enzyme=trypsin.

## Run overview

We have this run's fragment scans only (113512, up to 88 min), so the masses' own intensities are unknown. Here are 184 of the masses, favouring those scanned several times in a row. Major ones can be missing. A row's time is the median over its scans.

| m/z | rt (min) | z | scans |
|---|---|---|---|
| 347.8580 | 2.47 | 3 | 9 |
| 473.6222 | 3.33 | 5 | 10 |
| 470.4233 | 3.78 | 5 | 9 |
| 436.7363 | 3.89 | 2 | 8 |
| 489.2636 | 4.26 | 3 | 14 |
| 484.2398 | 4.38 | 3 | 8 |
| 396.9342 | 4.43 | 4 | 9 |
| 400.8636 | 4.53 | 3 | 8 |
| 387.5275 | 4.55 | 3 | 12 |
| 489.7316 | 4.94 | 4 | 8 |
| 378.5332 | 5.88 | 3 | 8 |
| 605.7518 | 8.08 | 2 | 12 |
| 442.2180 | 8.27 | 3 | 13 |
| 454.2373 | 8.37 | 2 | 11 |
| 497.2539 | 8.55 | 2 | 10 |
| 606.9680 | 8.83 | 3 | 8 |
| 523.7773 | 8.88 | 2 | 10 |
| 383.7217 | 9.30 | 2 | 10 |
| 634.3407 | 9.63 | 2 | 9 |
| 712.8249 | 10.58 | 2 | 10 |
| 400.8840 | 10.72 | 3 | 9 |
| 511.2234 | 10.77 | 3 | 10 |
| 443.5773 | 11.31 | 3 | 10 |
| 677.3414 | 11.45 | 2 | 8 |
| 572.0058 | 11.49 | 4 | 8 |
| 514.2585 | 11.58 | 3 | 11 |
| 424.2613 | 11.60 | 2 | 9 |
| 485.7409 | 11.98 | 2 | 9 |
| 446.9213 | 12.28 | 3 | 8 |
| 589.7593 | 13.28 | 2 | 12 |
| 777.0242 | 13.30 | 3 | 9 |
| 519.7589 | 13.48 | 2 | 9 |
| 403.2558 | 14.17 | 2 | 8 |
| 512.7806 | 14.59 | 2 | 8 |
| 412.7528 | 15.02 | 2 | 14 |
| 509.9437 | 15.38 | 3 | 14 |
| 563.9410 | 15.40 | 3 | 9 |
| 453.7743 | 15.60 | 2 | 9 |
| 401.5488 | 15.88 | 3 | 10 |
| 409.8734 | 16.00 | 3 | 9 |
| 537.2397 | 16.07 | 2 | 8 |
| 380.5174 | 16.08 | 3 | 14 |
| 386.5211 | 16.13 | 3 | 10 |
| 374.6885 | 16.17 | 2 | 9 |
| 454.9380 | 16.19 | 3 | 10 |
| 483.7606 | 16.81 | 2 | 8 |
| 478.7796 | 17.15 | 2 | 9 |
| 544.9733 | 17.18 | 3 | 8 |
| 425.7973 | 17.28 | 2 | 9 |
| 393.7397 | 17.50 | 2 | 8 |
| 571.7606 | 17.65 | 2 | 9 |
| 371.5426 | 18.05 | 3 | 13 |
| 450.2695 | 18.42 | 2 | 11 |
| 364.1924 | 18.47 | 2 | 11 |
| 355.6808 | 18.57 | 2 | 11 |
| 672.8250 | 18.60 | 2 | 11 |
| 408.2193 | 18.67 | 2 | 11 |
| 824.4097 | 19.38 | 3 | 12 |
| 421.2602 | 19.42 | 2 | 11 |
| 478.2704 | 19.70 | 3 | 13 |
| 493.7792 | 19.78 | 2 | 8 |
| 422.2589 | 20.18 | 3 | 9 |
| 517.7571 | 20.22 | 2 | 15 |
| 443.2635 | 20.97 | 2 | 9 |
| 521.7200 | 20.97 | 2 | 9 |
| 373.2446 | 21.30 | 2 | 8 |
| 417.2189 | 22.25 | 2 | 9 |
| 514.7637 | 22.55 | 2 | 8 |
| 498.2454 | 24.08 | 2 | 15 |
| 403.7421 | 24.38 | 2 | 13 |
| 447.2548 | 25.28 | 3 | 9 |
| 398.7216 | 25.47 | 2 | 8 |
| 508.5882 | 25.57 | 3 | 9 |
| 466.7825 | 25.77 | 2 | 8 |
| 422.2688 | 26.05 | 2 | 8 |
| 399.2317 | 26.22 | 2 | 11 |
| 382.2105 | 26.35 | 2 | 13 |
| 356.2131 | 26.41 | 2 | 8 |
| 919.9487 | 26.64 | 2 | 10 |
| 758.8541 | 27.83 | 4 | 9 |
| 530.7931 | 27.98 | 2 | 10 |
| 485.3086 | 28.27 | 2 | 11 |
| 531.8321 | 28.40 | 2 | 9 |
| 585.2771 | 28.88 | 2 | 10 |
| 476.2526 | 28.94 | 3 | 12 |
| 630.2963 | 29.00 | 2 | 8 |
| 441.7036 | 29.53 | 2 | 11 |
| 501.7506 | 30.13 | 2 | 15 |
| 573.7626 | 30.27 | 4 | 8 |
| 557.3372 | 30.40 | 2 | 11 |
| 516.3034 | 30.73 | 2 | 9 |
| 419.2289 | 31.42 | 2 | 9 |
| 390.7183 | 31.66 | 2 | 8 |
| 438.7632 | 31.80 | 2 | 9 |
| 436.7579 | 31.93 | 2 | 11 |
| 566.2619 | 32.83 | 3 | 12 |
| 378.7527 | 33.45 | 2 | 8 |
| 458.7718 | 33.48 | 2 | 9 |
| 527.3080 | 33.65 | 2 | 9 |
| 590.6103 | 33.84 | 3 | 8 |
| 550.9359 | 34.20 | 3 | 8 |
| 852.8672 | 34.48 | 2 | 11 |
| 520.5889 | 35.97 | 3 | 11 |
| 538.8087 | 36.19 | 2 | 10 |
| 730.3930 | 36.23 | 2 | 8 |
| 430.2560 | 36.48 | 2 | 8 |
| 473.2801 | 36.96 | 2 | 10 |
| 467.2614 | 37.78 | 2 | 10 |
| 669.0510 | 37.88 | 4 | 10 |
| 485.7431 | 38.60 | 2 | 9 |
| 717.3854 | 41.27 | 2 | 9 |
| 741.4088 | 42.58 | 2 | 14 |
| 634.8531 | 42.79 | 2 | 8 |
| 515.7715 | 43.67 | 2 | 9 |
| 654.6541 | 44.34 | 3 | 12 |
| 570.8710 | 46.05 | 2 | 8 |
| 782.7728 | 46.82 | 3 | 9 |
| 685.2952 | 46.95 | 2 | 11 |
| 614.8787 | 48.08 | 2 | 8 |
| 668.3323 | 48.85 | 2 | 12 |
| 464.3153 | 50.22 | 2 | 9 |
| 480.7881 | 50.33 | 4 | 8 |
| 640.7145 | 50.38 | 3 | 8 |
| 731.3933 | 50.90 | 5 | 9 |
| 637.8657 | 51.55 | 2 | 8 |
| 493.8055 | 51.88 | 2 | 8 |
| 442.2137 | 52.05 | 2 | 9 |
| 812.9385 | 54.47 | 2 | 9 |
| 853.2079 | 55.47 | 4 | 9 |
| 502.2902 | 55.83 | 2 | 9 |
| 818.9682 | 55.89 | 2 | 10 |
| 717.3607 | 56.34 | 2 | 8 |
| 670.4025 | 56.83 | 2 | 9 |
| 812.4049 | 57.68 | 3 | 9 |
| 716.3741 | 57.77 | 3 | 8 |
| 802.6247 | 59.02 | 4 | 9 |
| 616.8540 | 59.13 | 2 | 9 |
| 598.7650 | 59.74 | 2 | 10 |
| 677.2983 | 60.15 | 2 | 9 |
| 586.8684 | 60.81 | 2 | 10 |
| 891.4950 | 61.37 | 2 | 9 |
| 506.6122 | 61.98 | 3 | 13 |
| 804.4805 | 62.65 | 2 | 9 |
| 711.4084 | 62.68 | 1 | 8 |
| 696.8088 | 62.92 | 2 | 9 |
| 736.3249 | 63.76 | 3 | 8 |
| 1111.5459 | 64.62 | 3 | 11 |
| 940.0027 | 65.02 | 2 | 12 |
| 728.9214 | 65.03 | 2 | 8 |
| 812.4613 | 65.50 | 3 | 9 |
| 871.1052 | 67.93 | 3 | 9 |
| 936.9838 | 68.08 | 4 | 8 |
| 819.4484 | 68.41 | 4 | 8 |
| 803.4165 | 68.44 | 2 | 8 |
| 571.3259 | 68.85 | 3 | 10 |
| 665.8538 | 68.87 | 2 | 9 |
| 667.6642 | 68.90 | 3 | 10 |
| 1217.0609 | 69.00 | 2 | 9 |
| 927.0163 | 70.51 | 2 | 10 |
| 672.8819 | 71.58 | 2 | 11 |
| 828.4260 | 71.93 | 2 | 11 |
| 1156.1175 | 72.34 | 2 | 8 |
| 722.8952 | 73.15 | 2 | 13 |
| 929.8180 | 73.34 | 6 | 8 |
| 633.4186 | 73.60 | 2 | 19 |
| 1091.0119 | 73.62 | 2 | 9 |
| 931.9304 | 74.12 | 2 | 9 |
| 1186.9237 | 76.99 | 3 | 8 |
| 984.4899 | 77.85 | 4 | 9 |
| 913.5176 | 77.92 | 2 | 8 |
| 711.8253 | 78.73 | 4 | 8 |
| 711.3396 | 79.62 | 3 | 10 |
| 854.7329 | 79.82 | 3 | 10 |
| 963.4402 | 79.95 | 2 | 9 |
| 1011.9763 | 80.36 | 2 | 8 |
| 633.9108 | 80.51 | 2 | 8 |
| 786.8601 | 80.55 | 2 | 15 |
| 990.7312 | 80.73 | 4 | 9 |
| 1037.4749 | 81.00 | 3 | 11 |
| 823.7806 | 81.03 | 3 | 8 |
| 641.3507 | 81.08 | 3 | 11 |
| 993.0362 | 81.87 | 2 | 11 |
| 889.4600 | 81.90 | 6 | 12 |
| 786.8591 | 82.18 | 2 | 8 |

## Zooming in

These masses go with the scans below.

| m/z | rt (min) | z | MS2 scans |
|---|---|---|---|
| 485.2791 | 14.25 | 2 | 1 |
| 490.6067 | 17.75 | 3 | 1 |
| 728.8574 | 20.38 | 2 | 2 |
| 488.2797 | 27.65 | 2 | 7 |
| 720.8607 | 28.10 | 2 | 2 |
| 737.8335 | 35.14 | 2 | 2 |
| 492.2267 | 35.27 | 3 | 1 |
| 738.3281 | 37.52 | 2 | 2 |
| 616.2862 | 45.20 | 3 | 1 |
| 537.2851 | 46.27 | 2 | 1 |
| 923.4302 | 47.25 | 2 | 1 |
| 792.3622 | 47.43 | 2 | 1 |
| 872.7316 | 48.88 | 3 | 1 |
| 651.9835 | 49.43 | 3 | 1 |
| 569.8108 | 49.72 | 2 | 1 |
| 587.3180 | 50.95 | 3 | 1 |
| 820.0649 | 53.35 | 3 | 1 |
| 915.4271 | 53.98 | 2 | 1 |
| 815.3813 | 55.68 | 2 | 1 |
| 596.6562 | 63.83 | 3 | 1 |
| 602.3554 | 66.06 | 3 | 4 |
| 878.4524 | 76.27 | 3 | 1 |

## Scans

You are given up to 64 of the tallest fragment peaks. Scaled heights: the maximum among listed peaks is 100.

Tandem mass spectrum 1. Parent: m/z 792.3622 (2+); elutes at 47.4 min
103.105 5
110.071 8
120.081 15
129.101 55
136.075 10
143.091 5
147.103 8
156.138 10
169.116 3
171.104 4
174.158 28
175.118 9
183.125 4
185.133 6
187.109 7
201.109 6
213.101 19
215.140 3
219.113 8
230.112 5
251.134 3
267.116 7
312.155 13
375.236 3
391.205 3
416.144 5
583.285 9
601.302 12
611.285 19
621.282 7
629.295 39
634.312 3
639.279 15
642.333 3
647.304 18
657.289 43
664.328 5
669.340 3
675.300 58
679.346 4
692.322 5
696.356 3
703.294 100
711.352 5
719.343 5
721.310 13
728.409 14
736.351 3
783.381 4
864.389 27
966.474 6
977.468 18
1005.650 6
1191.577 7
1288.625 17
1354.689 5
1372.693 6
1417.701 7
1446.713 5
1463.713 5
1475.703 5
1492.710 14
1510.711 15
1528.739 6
Ion assignments:
136.075: immonium Y
175.118: y1
267.116: a2
375.236: y3
719.343: b6
864.389: y8
977.468: y9
1191.577: y11
1288.625: y12
Best candidate: YMPDVIAGDMDSIR at M+1
Chance of being right: 65%
Other contenders: none found

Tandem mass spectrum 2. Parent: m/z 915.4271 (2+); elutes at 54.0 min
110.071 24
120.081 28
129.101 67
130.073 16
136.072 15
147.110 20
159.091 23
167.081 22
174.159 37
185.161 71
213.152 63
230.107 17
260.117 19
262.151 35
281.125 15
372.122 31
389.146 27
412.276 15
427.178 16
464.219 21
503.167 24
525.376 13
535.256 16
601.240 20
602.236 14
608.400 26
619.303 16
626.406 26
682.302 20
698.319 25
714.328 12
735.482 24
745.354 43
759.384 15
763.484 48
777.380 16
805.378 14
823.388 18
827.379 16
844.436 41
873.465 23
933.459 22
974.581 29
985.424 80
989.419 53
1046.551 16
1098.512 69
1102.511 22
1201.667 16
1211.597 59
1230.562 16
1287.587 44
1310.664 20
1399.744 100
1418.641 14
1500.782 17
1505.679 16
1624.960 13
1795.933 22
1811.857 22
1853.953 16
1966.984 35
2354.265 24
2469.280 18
Ion assignments:
129.101: y1-H2O
147.110: y1
372.122: b3-NH3
389.146: b3
464.219: y4
503.167: b4-NH3
535.256: y5
601.240: b5-H2O
602.236: b5-NH3
698.319: y6
714.328: b6-H2O
777.380: y14-NH3²⁺
985.424: y9
1098.512: y10
1211.597: y11
1310.664: y12
Best candidate: QMEMVILGTEYAGEMK
Chance of being right: 99%
Other contenders: none found
Probably co-isolated: VLLSMGGAIGSYGFTDDK/2 at m/z 915.95, with y6 682.302, y9 989.419, y10 1102.511, y12 1230.562, y13 1287.587

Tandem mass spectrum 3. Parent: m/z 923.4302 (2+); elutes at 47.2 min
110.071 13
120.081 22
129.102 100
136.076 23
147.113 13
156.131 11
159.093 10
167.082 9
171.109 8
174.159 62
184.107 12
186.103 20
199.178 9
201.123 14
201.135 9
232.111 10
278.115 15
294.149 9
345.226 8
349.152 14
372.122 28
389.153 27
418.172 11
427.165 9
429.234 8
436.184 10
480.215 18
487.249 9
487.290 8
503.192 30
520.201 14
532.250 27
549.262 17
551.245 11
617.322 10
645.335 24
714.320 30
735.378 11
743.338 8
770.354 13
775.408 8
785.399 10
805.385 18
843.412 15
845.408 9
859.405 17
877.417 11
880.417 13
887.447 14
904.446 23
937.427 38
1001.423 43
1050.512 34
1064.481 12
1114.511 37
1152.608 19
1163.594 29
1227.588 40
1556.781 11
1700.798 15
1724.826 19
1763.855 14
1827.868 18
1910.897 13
Against scan 2, the neutral mass is about 16.01 Da heavier. Shared peaks include that scan's b3 and y1. Moved by the same mass: that scan's y4 to 480.215, y6 to 714.320, y9 to 1001.423, y10 to 1114.511, y11 to 1227.588.
Ion assignments:
129.102: y1-H2O
136.076: immonium Y
147.113: y1
232.111: a2
294.149: y2
372.122: b3-NH3
389.153: b3
480.215: y4
487.249: y5-CH4SO
551.245: y5
714.320: y6
859.405: y15²⁺
937.427: y9-CH4SO
1001.423: y9
1050.512: y10-CH4SO
1114.511: y10
1163.594: y11-CH4SO
1227.588: y11
Best candidate: QMEMVILGTEYAGEM(+15.99)K
Chance of being right: 99%
Other contenders: none found

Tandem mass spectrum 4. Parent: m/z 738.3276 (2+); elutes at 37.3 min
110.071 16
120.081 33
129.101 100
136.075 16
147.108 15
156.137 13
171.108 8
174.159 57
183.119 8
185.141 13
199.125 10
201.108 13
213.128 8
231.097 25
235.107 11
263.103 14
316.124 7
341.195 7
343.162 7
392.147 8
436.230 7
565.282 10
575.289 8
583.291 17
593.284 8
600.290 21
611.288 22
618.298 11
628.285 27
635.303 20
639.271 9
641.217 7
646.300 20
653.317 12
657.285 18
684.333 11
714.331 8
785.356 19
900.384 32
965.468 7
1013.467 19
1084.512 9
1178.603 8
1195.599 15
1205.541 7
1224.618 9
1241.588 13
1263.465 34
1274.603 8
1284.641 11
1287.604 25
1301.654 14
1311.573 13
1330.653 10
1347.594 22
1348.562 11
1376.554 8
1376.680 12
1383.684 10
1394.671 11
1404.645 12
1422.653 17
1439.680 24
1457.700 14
Ion assignments:
120.081: immonium F
136.075: immonium Y
235.107: a2
263.103: b2
392.147: b3
436.230: y3
714.331: y5
785.356: y6
900.384: y7
1013.467: y8
1084.512: y9
1311.573: y11-NH3
Best candidate: FDEAIDAYN(+0.98)FNR
Chance of being right: 95%
Other contenders: none found

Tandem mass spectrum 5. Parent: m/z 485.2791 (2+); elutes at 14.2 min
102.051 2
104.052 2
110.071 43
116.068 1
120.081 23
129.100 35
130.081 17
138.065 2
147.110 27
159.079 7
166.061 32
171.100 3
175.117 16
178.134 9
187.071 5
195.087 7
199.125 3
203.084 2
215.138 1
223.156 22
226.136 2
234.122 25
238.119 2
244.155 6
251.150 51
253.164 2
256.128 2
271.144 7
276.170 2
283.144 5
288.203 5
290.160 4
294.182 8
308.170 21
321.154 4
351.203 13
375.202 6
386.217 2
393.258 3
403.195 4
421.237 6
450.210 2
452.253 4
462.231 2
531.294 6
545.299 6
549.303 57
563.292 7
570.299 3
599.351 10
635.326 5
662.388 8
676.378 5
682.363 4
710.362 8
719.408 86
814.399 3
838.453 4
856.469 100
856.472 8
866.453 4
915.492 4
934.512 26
Ion assignments:
110.071: immonium H
120.081: immonium F
147.110: y1
195.087: HG internal
223.156: a2
238.119: PTG-H2O internal
251.150: b2
256.128: PTG internal
276.170: y2-H2O
290.160: b3-H2O
294.182: y2
308.170: b3
351.203: y3
403.195: PTGF internal
452.253: y4
531.294: y5-H2O
549.303: y5
662.388: y6
676.378: b7
719.408: y7
838.453: y8-H2O
856.469: y8
Best candidate: LHGLPTGFK
Chance of being right: 99%
Other contenders: none found

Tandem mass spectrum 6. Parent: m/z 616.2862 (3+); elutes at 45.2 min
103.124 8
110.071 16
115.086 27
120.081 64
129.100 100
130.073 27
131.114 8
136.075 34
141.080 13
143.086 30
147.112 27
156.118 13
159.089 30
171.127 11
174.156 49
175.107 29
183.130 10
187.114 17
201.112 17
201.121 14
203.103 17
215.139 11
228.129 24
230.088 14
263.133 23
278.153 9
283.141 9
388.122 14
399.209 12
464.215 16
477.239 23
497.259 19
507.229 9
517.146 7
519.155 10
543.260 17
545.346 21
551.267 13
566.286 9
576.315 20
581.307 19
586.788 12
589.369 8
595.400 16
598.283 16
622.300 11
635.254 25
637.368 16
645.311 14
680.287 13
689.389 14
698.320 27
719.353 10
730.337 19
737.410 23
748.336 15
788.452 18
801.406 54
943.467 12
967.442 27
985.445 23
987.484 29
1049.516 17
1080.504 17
Ion assignments:
136.075: immonium Y
147.112: y1
278.153: y2
388.122: b3-NH3
464.215: y4
519.155: b4-NH3
635.254: b5
698.320: y6
748.336: b6
1080.504: y10-H2O
Best candidate: QM(+15.99)EMVILGTEYAGEMK at M+1
Chance of being right: 55%
Other contenders: QMEM(+15.99)VILGTEYAGEMK at M+1 (35%)
The fragments leave the site open.

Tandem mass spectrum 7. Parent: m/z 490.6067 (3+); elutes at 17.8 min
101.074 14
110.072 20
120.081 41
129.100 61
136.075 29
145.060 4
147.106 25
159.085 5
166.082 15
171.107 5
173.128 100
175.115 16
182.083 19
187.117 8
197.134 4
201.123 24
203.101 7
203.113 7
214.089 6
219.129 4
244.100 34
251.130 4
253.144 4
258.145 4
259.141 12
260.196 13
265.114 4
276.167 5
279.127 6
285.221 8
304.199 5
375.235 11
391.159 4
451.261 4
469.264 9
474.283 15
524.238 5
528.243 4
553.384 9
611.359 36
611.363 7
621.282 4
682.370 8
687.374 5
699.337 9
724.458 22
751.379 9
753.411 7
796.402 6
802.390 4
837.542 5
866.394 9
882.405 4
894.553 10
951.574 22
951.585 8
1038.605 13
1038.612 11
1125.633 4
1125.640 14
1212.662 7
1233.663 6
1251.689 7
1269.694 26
Ion assignments:
110.072: immonium H
173.128: a2
201.123: b2
258.145: b3
259.141: y2-NH3
276.167: y2
375.235: y3
611.363: y5
894.553: y8
951.574: y9
1038.605: y10
1125.640: y11
1212.662: y12
1251.689: y13-H2O
1269.694: y13
Best candidate: TVGSSSGGLIHVVTR
Chance of being right: 99%
Other contenders: none found

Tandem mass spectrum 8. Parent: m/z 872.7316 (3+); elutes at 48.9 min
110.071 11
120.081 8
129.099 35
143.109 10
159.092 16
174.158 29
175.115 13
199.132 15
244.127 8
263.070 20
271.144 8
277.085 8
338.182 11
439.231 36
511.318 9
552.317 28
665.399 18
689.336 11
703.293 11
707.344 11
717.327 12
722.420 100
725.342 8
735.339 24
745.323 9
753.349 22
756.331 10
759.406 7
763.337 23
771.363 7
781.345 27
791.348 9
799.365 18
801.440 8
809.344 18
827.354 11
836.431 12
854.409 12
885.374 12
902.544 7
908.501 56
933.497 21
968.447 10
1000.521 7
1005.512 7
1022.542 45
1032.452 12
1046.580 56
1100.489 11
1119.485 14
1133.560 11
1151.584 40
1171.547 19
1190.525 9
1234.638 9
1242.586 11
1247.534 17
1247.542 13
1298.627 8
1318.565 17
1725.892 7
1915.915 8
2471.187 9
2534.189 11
Ion assignments:
110.071: immonium H
120.081: immonium F
159.092: immonium W
263.070: b2
277.085: M(+15.99)E internal
338.182: y2
439.231: y3
552.317: y4
665.399: y5
722.420: y6
756.331: b7
885.374: b8
908.501: y7
968.447: b9-CH4SO
1005.512: y8-NH3
1022.542: y8
1032.452: b9
1119.485: b10
1133.560: y9-H2O
1151.584: y9
1190.525: b11
1247.534: b12
1298.627: y10
1318.565: b13
Best candidate: M(+15.99)DSVAVHEFSAGAM(+15.99)ENWGLITYR
Chance of being right: 99%
Other contenders: none found

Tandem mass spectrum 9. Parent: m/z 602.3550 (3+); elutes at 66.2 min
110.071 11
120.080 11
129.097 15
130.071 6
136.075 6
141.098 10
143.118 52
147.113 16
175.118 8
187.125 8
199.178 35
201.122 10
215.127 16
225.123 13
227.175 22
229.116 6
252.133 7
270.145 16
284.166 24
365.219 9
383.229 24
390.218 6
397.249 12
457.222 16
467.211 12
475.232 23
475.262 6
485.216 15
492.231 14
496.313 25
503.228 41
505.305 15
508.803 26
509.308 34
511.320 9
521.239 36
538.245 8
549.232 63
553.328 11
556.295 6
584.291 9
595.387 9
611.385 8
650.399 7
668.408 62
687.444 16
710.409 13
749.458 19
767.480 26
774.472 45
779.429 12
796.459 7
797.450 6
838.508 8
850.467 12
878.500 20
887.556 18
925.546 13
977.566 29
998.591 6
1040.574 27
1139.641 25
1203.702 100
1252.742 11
Ion assignments:
110.071: immonium H
143.118: a2
147.113: y1
252.133: PAT-H2O internal
270.145: PAT internal
284.166: y2
383.229: IPAT internal
397.249: y3
496.313: PATLI internal
553.328: b6
611.385: y5
650.399: y6-H2O
668.408: y6
749.458: y7-H2O
767.480: y7
838.508: y8
925.546: y9
1040.574: y10
1139.641: y11
1252.742: y12
Best candidate: GIPATLIVDSAVGTIIHK
Chance of being right: 99%
Other contenders: none found

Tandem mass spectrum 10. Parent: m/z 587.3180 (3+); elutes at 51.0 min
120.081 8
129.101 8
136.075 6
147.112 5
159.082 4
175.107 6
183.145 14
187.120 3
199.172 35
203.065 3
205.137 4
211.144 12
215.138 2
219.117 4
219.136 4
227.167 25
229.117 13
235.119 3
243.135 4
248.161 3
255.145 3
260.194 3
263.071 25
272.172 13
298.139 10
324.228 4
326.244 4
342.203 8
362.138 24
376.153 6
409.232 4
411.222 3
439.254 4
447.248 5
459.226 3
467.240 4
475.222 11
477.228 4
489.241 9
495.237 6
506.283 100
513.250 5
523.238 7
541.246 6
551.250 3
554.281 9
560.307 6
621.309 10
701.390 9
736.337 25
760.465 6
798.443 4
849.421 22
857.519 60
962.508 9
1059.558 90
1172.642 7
Ion assignments:
211.144: LP internal
229.117: LD internal
235.119: PH internal
255.145: y2-NH3
263.071: DM(+15.99) internal
272.172: y2
324.228: LPL internal
342.203: b3
362.138: DM(+15.99)V internal
376.153: LDM(+15.99) internal
409.232: y3
439.254: PLID internal
475.222: LDM(+15.99)V internal
489.241: b4
506.283: y4
554.281: PLIDD internal
621.309: y5
701.390: b6
736.337: y6
798.443: b7
849.421: y7
962.508: y8
1059.558: y9
1172.642: y10
Best candidate: ILDM(+15.99)VLPLIDDPHPR
Chance of being right: 98%
Other contenders: none found

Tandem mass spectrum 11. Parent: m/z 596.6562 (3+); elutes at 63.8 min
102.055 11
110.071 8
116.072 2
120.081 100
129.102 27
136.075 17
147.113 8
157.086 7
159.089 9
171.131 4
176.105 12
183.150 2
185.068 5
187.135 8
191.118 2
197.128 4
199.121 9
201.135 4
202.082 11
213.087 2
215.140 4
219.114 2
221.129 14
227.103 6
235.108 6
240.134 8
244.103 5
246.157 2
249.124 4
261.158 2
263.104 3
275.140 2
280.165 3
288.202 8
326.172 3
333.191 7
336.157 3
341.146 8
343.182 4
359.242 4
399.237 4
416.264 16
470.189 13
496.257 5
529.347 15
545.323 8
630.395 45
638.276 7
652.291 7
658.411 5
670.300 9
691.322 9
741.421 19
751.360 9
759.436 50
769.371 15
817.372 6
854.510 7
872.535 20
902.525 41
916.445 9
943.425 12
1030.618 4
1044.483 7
Ion assignments:
102.055: immonium E
120.081: immonium F
197.128: b2
215.140: TL internal
227.103: PE internal
261.158: LF internal
288.202: y2
326.172: b3
341.146: PEN internal
399.237: y3-NH3
416.264: y3
470.189: PENE internal
529.347: y4
630.395: y5
638.276: b6-H2O
741.421: y6-H2O
751.360: b7-H2O
759.436: y6
769.371: b7
854.510: y7-H2O
872.535: y7
916.445: b8
Best candidate: VPENESLFLETLQLR
Chance of being right: 99%
Other contenders: none found

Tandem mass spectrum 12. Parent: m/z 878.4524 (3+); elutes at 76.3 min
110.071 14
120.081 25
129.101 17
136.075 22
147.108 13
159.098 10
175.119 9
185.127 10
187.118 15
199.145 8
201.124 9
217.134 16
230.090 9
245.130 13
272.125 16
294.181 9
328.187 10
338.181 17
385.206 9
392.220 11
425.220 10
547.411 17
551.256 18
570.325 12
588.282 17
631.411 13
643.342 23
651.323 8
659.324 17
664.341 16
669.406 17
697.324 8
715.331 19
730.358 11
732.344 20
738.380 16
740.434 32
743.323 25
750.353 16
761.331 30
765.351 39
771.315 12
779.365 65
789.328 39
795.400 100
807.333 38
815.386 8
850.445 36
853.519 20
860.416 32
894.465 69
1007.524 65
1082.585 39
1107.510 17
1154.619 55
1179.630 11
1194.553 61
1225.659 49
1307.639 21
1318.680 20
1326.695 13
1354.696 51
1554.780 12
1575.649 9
Ion assignments:
120.081: immonium F
129.101: y1-H2O
136.075: immonium Y
294.181: y2
328.187: IDV internal
385.206: DVVA internal
425.220: y3
570.325: b5
588.282: y4
659.324: y5
669.406: b6
730.358: y6
740.434: b7
853.519: b8
1082.585: b10
1107.510: y9
1179.630: b11
1194.553: y10
1307.639: y11
1326.695: b12
Best candidate: KNIDVVAINDPFISVDYAAYMFK
Chance of being right: 99%
Other contenders: none found
Probably co-isolated: TSTIEAFLVGSEALYR/2 at m/z 878.96, with y1 175.119, y2 338.181, y6 738.380, y7 795.400, y8 894.465, y10 1154.619, y11 1225.659, y12 1354.696

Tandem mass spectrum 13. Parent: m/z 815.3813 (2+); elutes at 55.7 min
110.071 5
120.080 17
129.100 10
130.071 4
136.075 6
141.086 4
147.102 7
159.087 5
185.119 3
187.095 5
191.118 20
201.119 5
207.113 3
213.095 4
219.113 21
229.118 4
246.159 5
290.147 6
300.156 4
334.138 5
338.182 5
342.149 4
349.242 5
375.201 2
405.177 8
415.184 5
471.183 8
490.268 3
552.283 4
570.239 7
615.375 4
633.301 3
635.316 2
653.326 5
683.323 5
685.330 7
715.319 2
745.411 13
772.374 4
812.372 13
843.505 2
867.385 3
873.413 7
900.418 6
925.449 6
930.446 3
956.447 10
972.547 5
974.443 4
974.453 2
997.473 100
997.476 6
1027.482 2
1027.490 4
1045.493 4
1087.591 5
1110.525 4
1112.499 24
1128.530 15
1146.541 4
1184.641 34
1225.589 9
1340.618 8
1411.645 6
Ion assignments:
120.080: immonium F
136.075: immonium Y
191.118: a2
219.113: b2
229.118: DL internal
246.159: y2
290.147: b3
300.156: ADL internal
334.138: FAD internal
375.201: y3
405.177: b4
415.184: ADLD internal
685.330: y5
900.418: y7
997.473: y8
1112.499: y9
1225.589: y10
1340.618: y11
1411.645: y12
Best candidate: AFADLDPSQYFEAR
Chance of being right: 99%
Other contenders: none found

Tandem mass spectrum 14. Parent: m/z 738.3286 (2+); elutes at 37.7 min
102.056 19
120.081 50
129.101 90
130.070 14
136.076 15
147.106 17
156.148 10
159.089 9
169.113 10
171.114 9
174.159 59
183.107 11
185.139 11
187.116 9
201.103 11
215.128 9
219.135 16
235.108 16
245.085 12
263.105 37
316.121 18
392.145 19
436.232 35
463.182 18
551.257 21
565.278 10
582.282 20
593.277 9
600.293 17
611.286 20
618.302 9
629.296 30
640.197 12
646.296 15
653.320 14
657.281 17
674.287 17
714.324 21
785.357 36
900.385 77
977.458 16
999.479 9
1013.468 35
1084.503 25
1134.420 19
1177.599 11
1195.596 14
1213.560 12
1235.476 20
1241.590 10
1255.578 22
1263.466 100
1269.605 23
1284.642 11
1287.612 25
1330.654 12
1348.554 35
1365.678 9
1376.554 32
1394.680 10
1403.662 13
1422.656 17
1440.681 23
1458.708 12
Same precursor as scan 4 and at about the same time. The peaks in common include that scan's b2, b3, y3, y5, y6, y7, y8 and y9.
Ion assignments:
102.056: immonium E
120.081: immonium F
136.076: immonium Y
235.108: a2
263.105: b2
392.145: b3
436.232: y3
463.182: b4
551.257: y4
714.324: y5
785.357: y6
900.385: y7
1013.468: y8
1084.503: y9
Best candidate: FDEAIDAYN(+0.98)FNR
Chance of being right: 95%
Other contenders: none found

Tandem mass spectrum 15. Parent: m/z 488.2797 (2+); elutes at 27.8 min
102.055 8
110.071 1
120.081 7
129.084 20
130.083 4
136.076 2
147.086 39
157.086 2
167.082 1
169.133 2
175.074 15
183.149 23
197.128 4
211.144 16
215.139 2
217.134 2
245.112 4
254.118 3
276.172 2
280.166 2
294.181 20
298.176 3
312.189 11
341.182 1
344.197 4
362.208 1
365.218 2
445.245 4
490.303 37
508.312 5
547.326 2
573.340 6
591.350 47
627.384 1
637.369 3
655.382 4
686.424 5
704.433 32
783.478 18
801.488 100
Ion assignments:
120.081: immonium F
169.133: PV-CO internal
175.074: b2
183.149: PL-CO internal
197.128: PV internal
211.144: PL internal
215.139: LT internal
276.172: y2-H2O
280.166: SPL-H2O internal
294.181: y2
298.176: SPL internal
312.189: PLT internal
344.197: PVF internal
445.245: TPVF internal
490.303: y4
508.312: PLTPV internal
573.340: y5-H2O
591.350: y5
655.382: PLTPVF internal
686.424: y6-H2O
704.433: y6
783.478: y7-H2O
801.488: y7
Best candidate: SSPLTPVFK
Chance of being right: 95%
Other contenders: none found

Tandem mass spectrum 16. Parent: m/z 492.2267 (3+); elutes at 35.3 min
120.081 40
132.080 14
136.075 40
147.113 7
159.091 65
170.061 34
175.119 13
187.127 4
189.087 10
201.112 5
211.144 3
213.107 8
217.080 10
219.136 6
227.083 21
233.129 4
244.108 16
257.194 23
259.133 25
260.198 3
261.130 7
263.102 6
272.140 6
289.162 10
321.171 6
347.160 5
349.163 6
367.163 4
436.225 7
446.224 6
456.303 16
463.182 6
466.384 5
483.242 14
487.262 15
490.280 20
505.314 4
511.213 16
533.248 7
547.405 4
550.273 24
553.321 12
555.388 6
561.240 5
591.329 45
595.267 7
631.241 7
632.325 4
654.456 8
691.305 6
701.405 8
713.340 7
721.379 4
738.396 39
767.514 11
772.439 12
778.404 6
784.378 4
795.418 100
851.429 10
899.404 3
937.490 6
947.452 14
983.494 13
Relative to scan 4, the neutral mass is about 0.98 Da lighter. Recurring here: that scan's b2 and y3. Moved by the same mass: that scan's y5 to 713.340, y6 to 784.378, y7 to 899.404.
Ion assignments:
120.081: immonium F
136.075: immonium Y
175.119: y1
263.102: b2
272.140: y2-NH3
289.162: y2
436.225: y3
463.182: b4
533.248: y4-NH3
550.273: y4
691.305: b6
713.340: y5
784.378: y6
899.404: y7
Best candidate: FDEAIDAYNFNR
Chance of being right: 99%
Other contenders: none found

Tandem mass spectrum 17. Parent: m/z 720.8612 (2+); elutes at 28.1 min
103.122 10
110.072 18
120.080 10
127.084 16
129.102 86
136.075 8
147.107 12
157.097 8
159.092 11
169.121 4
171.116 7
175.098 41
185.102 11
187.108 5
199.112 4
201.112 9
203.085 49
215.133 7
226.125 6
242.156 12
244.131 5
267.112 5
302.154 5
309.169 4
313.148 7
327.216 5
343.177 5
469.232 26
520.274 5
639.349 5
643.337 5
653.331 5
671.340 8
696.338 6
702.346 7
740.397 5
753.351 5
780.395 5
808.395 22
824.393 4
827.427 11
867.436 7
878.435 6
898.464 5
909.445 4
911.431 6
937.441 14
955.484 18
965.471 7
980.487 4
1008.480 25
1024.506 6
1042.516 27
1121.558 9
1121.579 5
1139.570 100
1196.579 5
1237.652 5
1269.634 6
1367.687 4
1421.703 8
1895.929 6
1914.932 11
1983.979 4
Ion assignments:
110.072: immonium H
203.085: b2
302.154: b3
639.349: y6
740.397: y7
827.427: y8
898.464: y9
955.484: y10
1024.506: y11-H2O
1042.516: y11
1121.558: y12-H2O
1139.570: y12
Best candidate: AMVPSGASTGIHEAL
Chance of being right: 99%
Other contenders: none found

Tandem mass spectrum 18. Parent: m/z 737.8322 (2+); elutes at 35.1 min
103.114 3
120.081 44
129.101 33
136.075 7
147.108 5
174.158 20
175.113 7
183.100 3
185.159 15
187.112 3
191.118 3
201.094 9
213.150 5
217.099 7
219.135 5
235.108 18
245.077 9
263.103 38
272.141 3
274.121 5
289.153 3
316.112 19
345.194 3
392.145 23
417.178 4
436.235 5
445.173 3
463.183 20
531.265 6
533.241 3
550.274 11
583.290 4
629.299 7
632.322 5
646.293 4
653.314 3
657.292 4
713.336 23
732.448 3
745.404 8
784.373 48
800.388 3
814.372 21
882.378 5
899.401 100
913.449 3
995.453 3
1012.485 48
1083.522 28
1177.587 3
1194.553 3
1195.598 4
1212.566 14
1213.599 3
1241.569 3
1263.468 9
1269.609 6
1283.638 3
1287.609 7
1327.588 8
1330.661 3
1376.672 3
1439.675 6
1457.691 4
The same neutral mass as scan 16, in a different charge state and at about the same time. Recurring here: that scan's b2, b4, y3, y4, y5, y6 and y7.
Ion assignments:
120.081: immonium F
136.075: immonium Y
235.108: a2
245.077: DE internal
263.103: b2
316.112: DEA internal
392.145: b3
436.235: y3
445.173: b4-H2O
463.183: b4
533.241: y4-NH3
550.274: y4
713.336: y5
784.373: y6
882.378: y7-NH3
899.401: y7
995.453: y8-NH3
1012.485: y8
1083.522: y9
1194.553: y10-H2O
1212.566: y10
1327.588: y11
Best candidate: FDEAIDAYNFNR
Chance of being right: 99%
Other contenders: none found

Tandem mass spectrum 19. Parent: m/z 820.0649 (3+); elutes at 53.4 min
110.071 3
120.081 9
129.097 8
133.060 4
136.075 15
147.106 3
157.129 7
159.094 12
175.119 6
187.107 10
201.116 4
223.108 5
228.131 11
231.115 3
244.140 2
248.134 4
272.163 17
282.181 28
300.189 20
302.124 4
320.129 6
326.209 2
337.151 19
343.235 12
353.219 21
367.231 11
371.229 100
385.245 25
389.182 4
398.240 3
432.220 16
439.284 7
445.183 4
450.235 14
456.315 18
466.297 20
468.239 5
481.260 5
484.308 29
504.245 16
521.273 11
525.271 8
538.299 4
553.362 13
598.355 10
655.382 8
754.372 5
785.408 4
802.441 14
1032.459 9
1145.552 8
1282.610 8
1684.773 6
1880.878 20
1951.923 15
Ion assignments:
110.071: immonium H
136.075: immonium Y
159.094: immonium W
175.119: y1
389.182: b4-H2O
754.372: y6
1032.459: y8
1145.552: y9
1282.610: y10
1684.773: y13
1880.878: y15
1951.923: y16
Best candidate: YGVSVAPVTDWHLYDSVYTER at M+1
Chance of being right: 90%
Other contenders: none found

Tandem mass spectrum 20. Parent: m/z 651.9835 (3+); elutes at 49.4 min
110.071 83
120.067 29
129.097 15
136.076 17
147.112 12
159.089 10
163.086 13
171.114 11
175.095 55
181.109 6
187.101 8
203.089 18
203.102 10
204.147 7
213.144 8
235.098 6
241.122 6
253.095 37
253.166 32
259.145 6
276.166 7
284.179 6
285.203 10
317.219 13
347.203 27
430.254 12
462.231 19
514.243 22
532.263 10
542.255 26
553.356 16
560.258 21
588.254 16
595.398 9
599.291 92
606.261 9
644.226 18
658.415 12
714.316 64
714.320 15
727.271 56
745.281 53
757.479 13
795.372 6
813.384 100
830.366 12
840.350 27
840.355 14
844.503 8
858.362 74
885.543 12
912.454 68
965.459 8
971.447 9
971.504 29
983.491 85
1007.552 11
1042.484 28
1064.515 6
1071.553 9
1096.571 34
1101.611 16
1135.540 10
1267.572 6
Ion assignments:
110.071: immonium H
171.114: AV internal
253.095: b2
347.203: y3
462.231: y4
599.291: y5
644.226: b5
714.316: y6
727.271: b6-H2O
745.281: b6
795.372: y7-H2O
813.384: y7
830.366: a7
840.355: b7-H2O
858.362: b7
912.454: y8
971.447: b8
983.491: y9
1042.484: b9
1096.571: y10
Best candidate: HDFDETLLAVVDHDTAR
Chance of being right: 99%
Other contenders: none found

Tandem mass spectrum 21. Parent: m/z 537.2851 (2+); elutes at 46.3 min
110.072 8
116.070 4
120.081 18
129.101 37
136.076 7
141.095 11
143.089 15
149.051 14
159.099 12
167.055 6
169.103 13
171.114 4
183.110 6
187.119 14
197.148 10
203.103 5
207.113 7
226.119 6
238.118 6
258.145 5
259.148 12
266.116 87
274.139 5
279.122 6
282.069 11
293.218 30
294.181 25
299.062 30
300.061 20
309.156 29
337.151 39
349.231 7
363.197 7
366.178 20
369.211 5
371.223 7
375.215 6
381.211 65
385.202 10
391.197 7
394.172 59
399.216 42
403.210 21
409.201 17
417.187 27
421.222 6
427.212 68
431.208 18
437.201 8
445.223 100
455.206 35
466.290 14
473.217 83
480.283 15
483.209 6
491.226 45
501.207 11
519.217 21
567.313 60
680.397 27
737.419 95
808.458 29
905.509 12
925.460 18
Ion assignments:
120.081: immonium F
129.101: y1-H2O
226.119: GPA internal
238.118: a3
258.145: GLS internal
266.116: b3
274.139: SVS internal
294.181: y2
309.156: a4
337.151: b4
366.178: a5
369.211: y7²⁺
381.211: y3
394.172: b5
480.283: y4
567.313: y5
680.397: y6
737.419: y7
808.458: y8
905.509: y9
Best candidate: (-17.03)-QGPAGLSVSFK
Chance of being right: 99%
Other contenders: none found

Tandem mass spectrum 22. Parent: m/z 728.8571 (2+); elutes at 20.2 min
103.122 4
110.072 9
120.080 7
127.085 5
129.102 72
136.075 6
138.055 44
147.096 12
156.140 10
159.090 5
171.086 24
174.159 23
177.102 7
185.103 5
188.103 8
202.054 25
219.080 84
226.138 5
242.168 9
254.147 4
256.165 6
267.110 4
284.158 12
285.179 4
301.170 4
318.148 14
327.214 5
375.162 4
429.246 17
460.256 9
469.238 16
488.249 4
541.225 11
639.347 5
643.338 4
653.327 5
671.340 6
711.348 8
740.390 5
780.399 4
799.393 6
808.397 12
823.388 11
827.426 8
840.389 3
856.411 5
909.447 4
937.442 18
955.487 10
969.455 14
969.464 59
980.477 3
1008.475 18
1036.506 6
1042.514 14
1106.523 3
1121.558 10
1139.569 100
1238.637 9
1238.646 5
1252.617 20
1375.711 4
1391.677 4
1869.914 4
Relative to scan 17, this peptide measures about 15.99 Da heavier. Shared peaks include that scan's y6, y7, y8, y10, y11 and y12. Moved by the same mass: that scan's b2 to 219.080, b3 to 318.148.
Ion assignments:
110.072: immonium H
219.080: b2
284.158: VPS internal
318.148: b3
469.238: y4
639.347: y6
653.327: b8-CH4SO
740.390: y7
827.426: y8
955.487: y10
1042.514: y11
1121.558: y12-H2O
1139.569: y12
1238.637: y13
Best candidate: AM(+15.99)VPSGASTGIHEAL
Chance of being right: 99%
Other contenders: none found

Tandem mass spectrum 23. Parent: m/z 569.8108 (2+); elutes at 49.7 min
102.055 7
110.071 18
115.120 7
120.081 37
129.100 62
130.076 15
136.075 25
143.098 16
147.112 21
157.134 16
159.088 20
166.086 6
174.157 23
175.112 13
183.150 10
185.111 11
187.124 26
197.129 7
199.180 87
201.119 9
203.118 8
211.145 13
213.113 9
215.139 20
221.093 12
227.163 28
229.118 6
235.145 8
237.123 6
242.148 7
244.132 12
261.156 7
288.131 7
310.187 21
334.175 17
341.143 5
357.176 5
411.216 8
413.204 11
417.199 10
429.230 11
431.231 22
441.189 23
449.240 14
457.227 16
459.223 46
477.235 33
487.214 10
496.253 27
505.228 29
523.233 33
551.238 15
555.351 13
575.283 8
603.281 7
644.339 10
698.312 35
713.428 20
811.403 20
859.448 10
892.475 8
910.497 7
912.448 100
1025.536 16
Ion assignments:
136.075: immonium Y
147.112: y1
199.180: a2
341.143: y5-NH3²⁺
417.199: TLSD internal
496.253: y3
698.312: y5
811.403: y6
912.448: y7
1025.536: y8
Best candidate: IITLSDWYK
Chance of being right: 99%
Other contenders: none found

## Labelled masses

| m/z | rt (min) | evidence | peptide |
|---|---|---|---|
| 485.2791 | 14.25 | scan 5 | LHGLPTGFK |
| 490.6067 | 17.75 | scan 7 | TVGSSSGGLIHVVTR |
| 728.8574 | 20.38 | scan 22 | AM(+15.99)VPSGASTGIHEAL |
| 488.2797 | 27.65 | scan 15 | SSPLTPVFK |
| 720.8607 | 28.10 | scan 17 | AMVPSGASTGIHEAL |
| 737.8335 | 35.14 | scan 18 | FDEAIDAYNFNR |
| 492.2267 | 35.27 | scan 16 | FDEAIDAYNFNR |
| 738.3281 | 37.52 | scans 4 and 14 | FDEAIDAYN(+0.98)FNR |
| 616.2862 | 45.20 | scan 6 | QM(+15.99)EMVILGTEYAGEMK at M+1 (site uncertain) |
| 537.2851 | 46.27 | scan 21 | (-17.03)-QGPAGLSVSFK |
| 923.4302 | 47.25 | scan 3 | QMEMVILGTEYAGEM(+15.99)K |
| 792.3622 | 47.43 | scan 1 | YMPDVIAGDMDSIR at M+1 (uncertain) |
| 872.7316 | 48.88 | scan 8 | M(+15.99)DSVAVHEFSAGAM(+15.99)ENWGLITYR |
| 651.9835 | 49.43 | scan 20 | HDFDETLLAVVDHDTAR |
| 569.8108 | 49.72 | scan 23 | IITLSDWYK |
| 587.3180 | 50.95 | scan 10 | ILDM(+15.99)VLPLIDDPHPR |
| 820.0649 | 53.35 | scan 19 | YGVSVAPVTDWHLYDSVYTER at M+1 |
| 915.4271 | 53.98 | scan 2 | QMEMVILGTEYAGEMK |
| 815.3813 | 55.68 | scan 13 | AFADLDPSQYFEAR |
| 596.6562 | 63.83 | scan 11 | VPENESLFLETLQLR |
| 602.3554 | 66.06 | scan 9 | GIPATLIVDSAVGTIIHK |
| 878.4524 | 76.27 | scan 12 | KNIDVVAINDPFISVDYAAYMFK |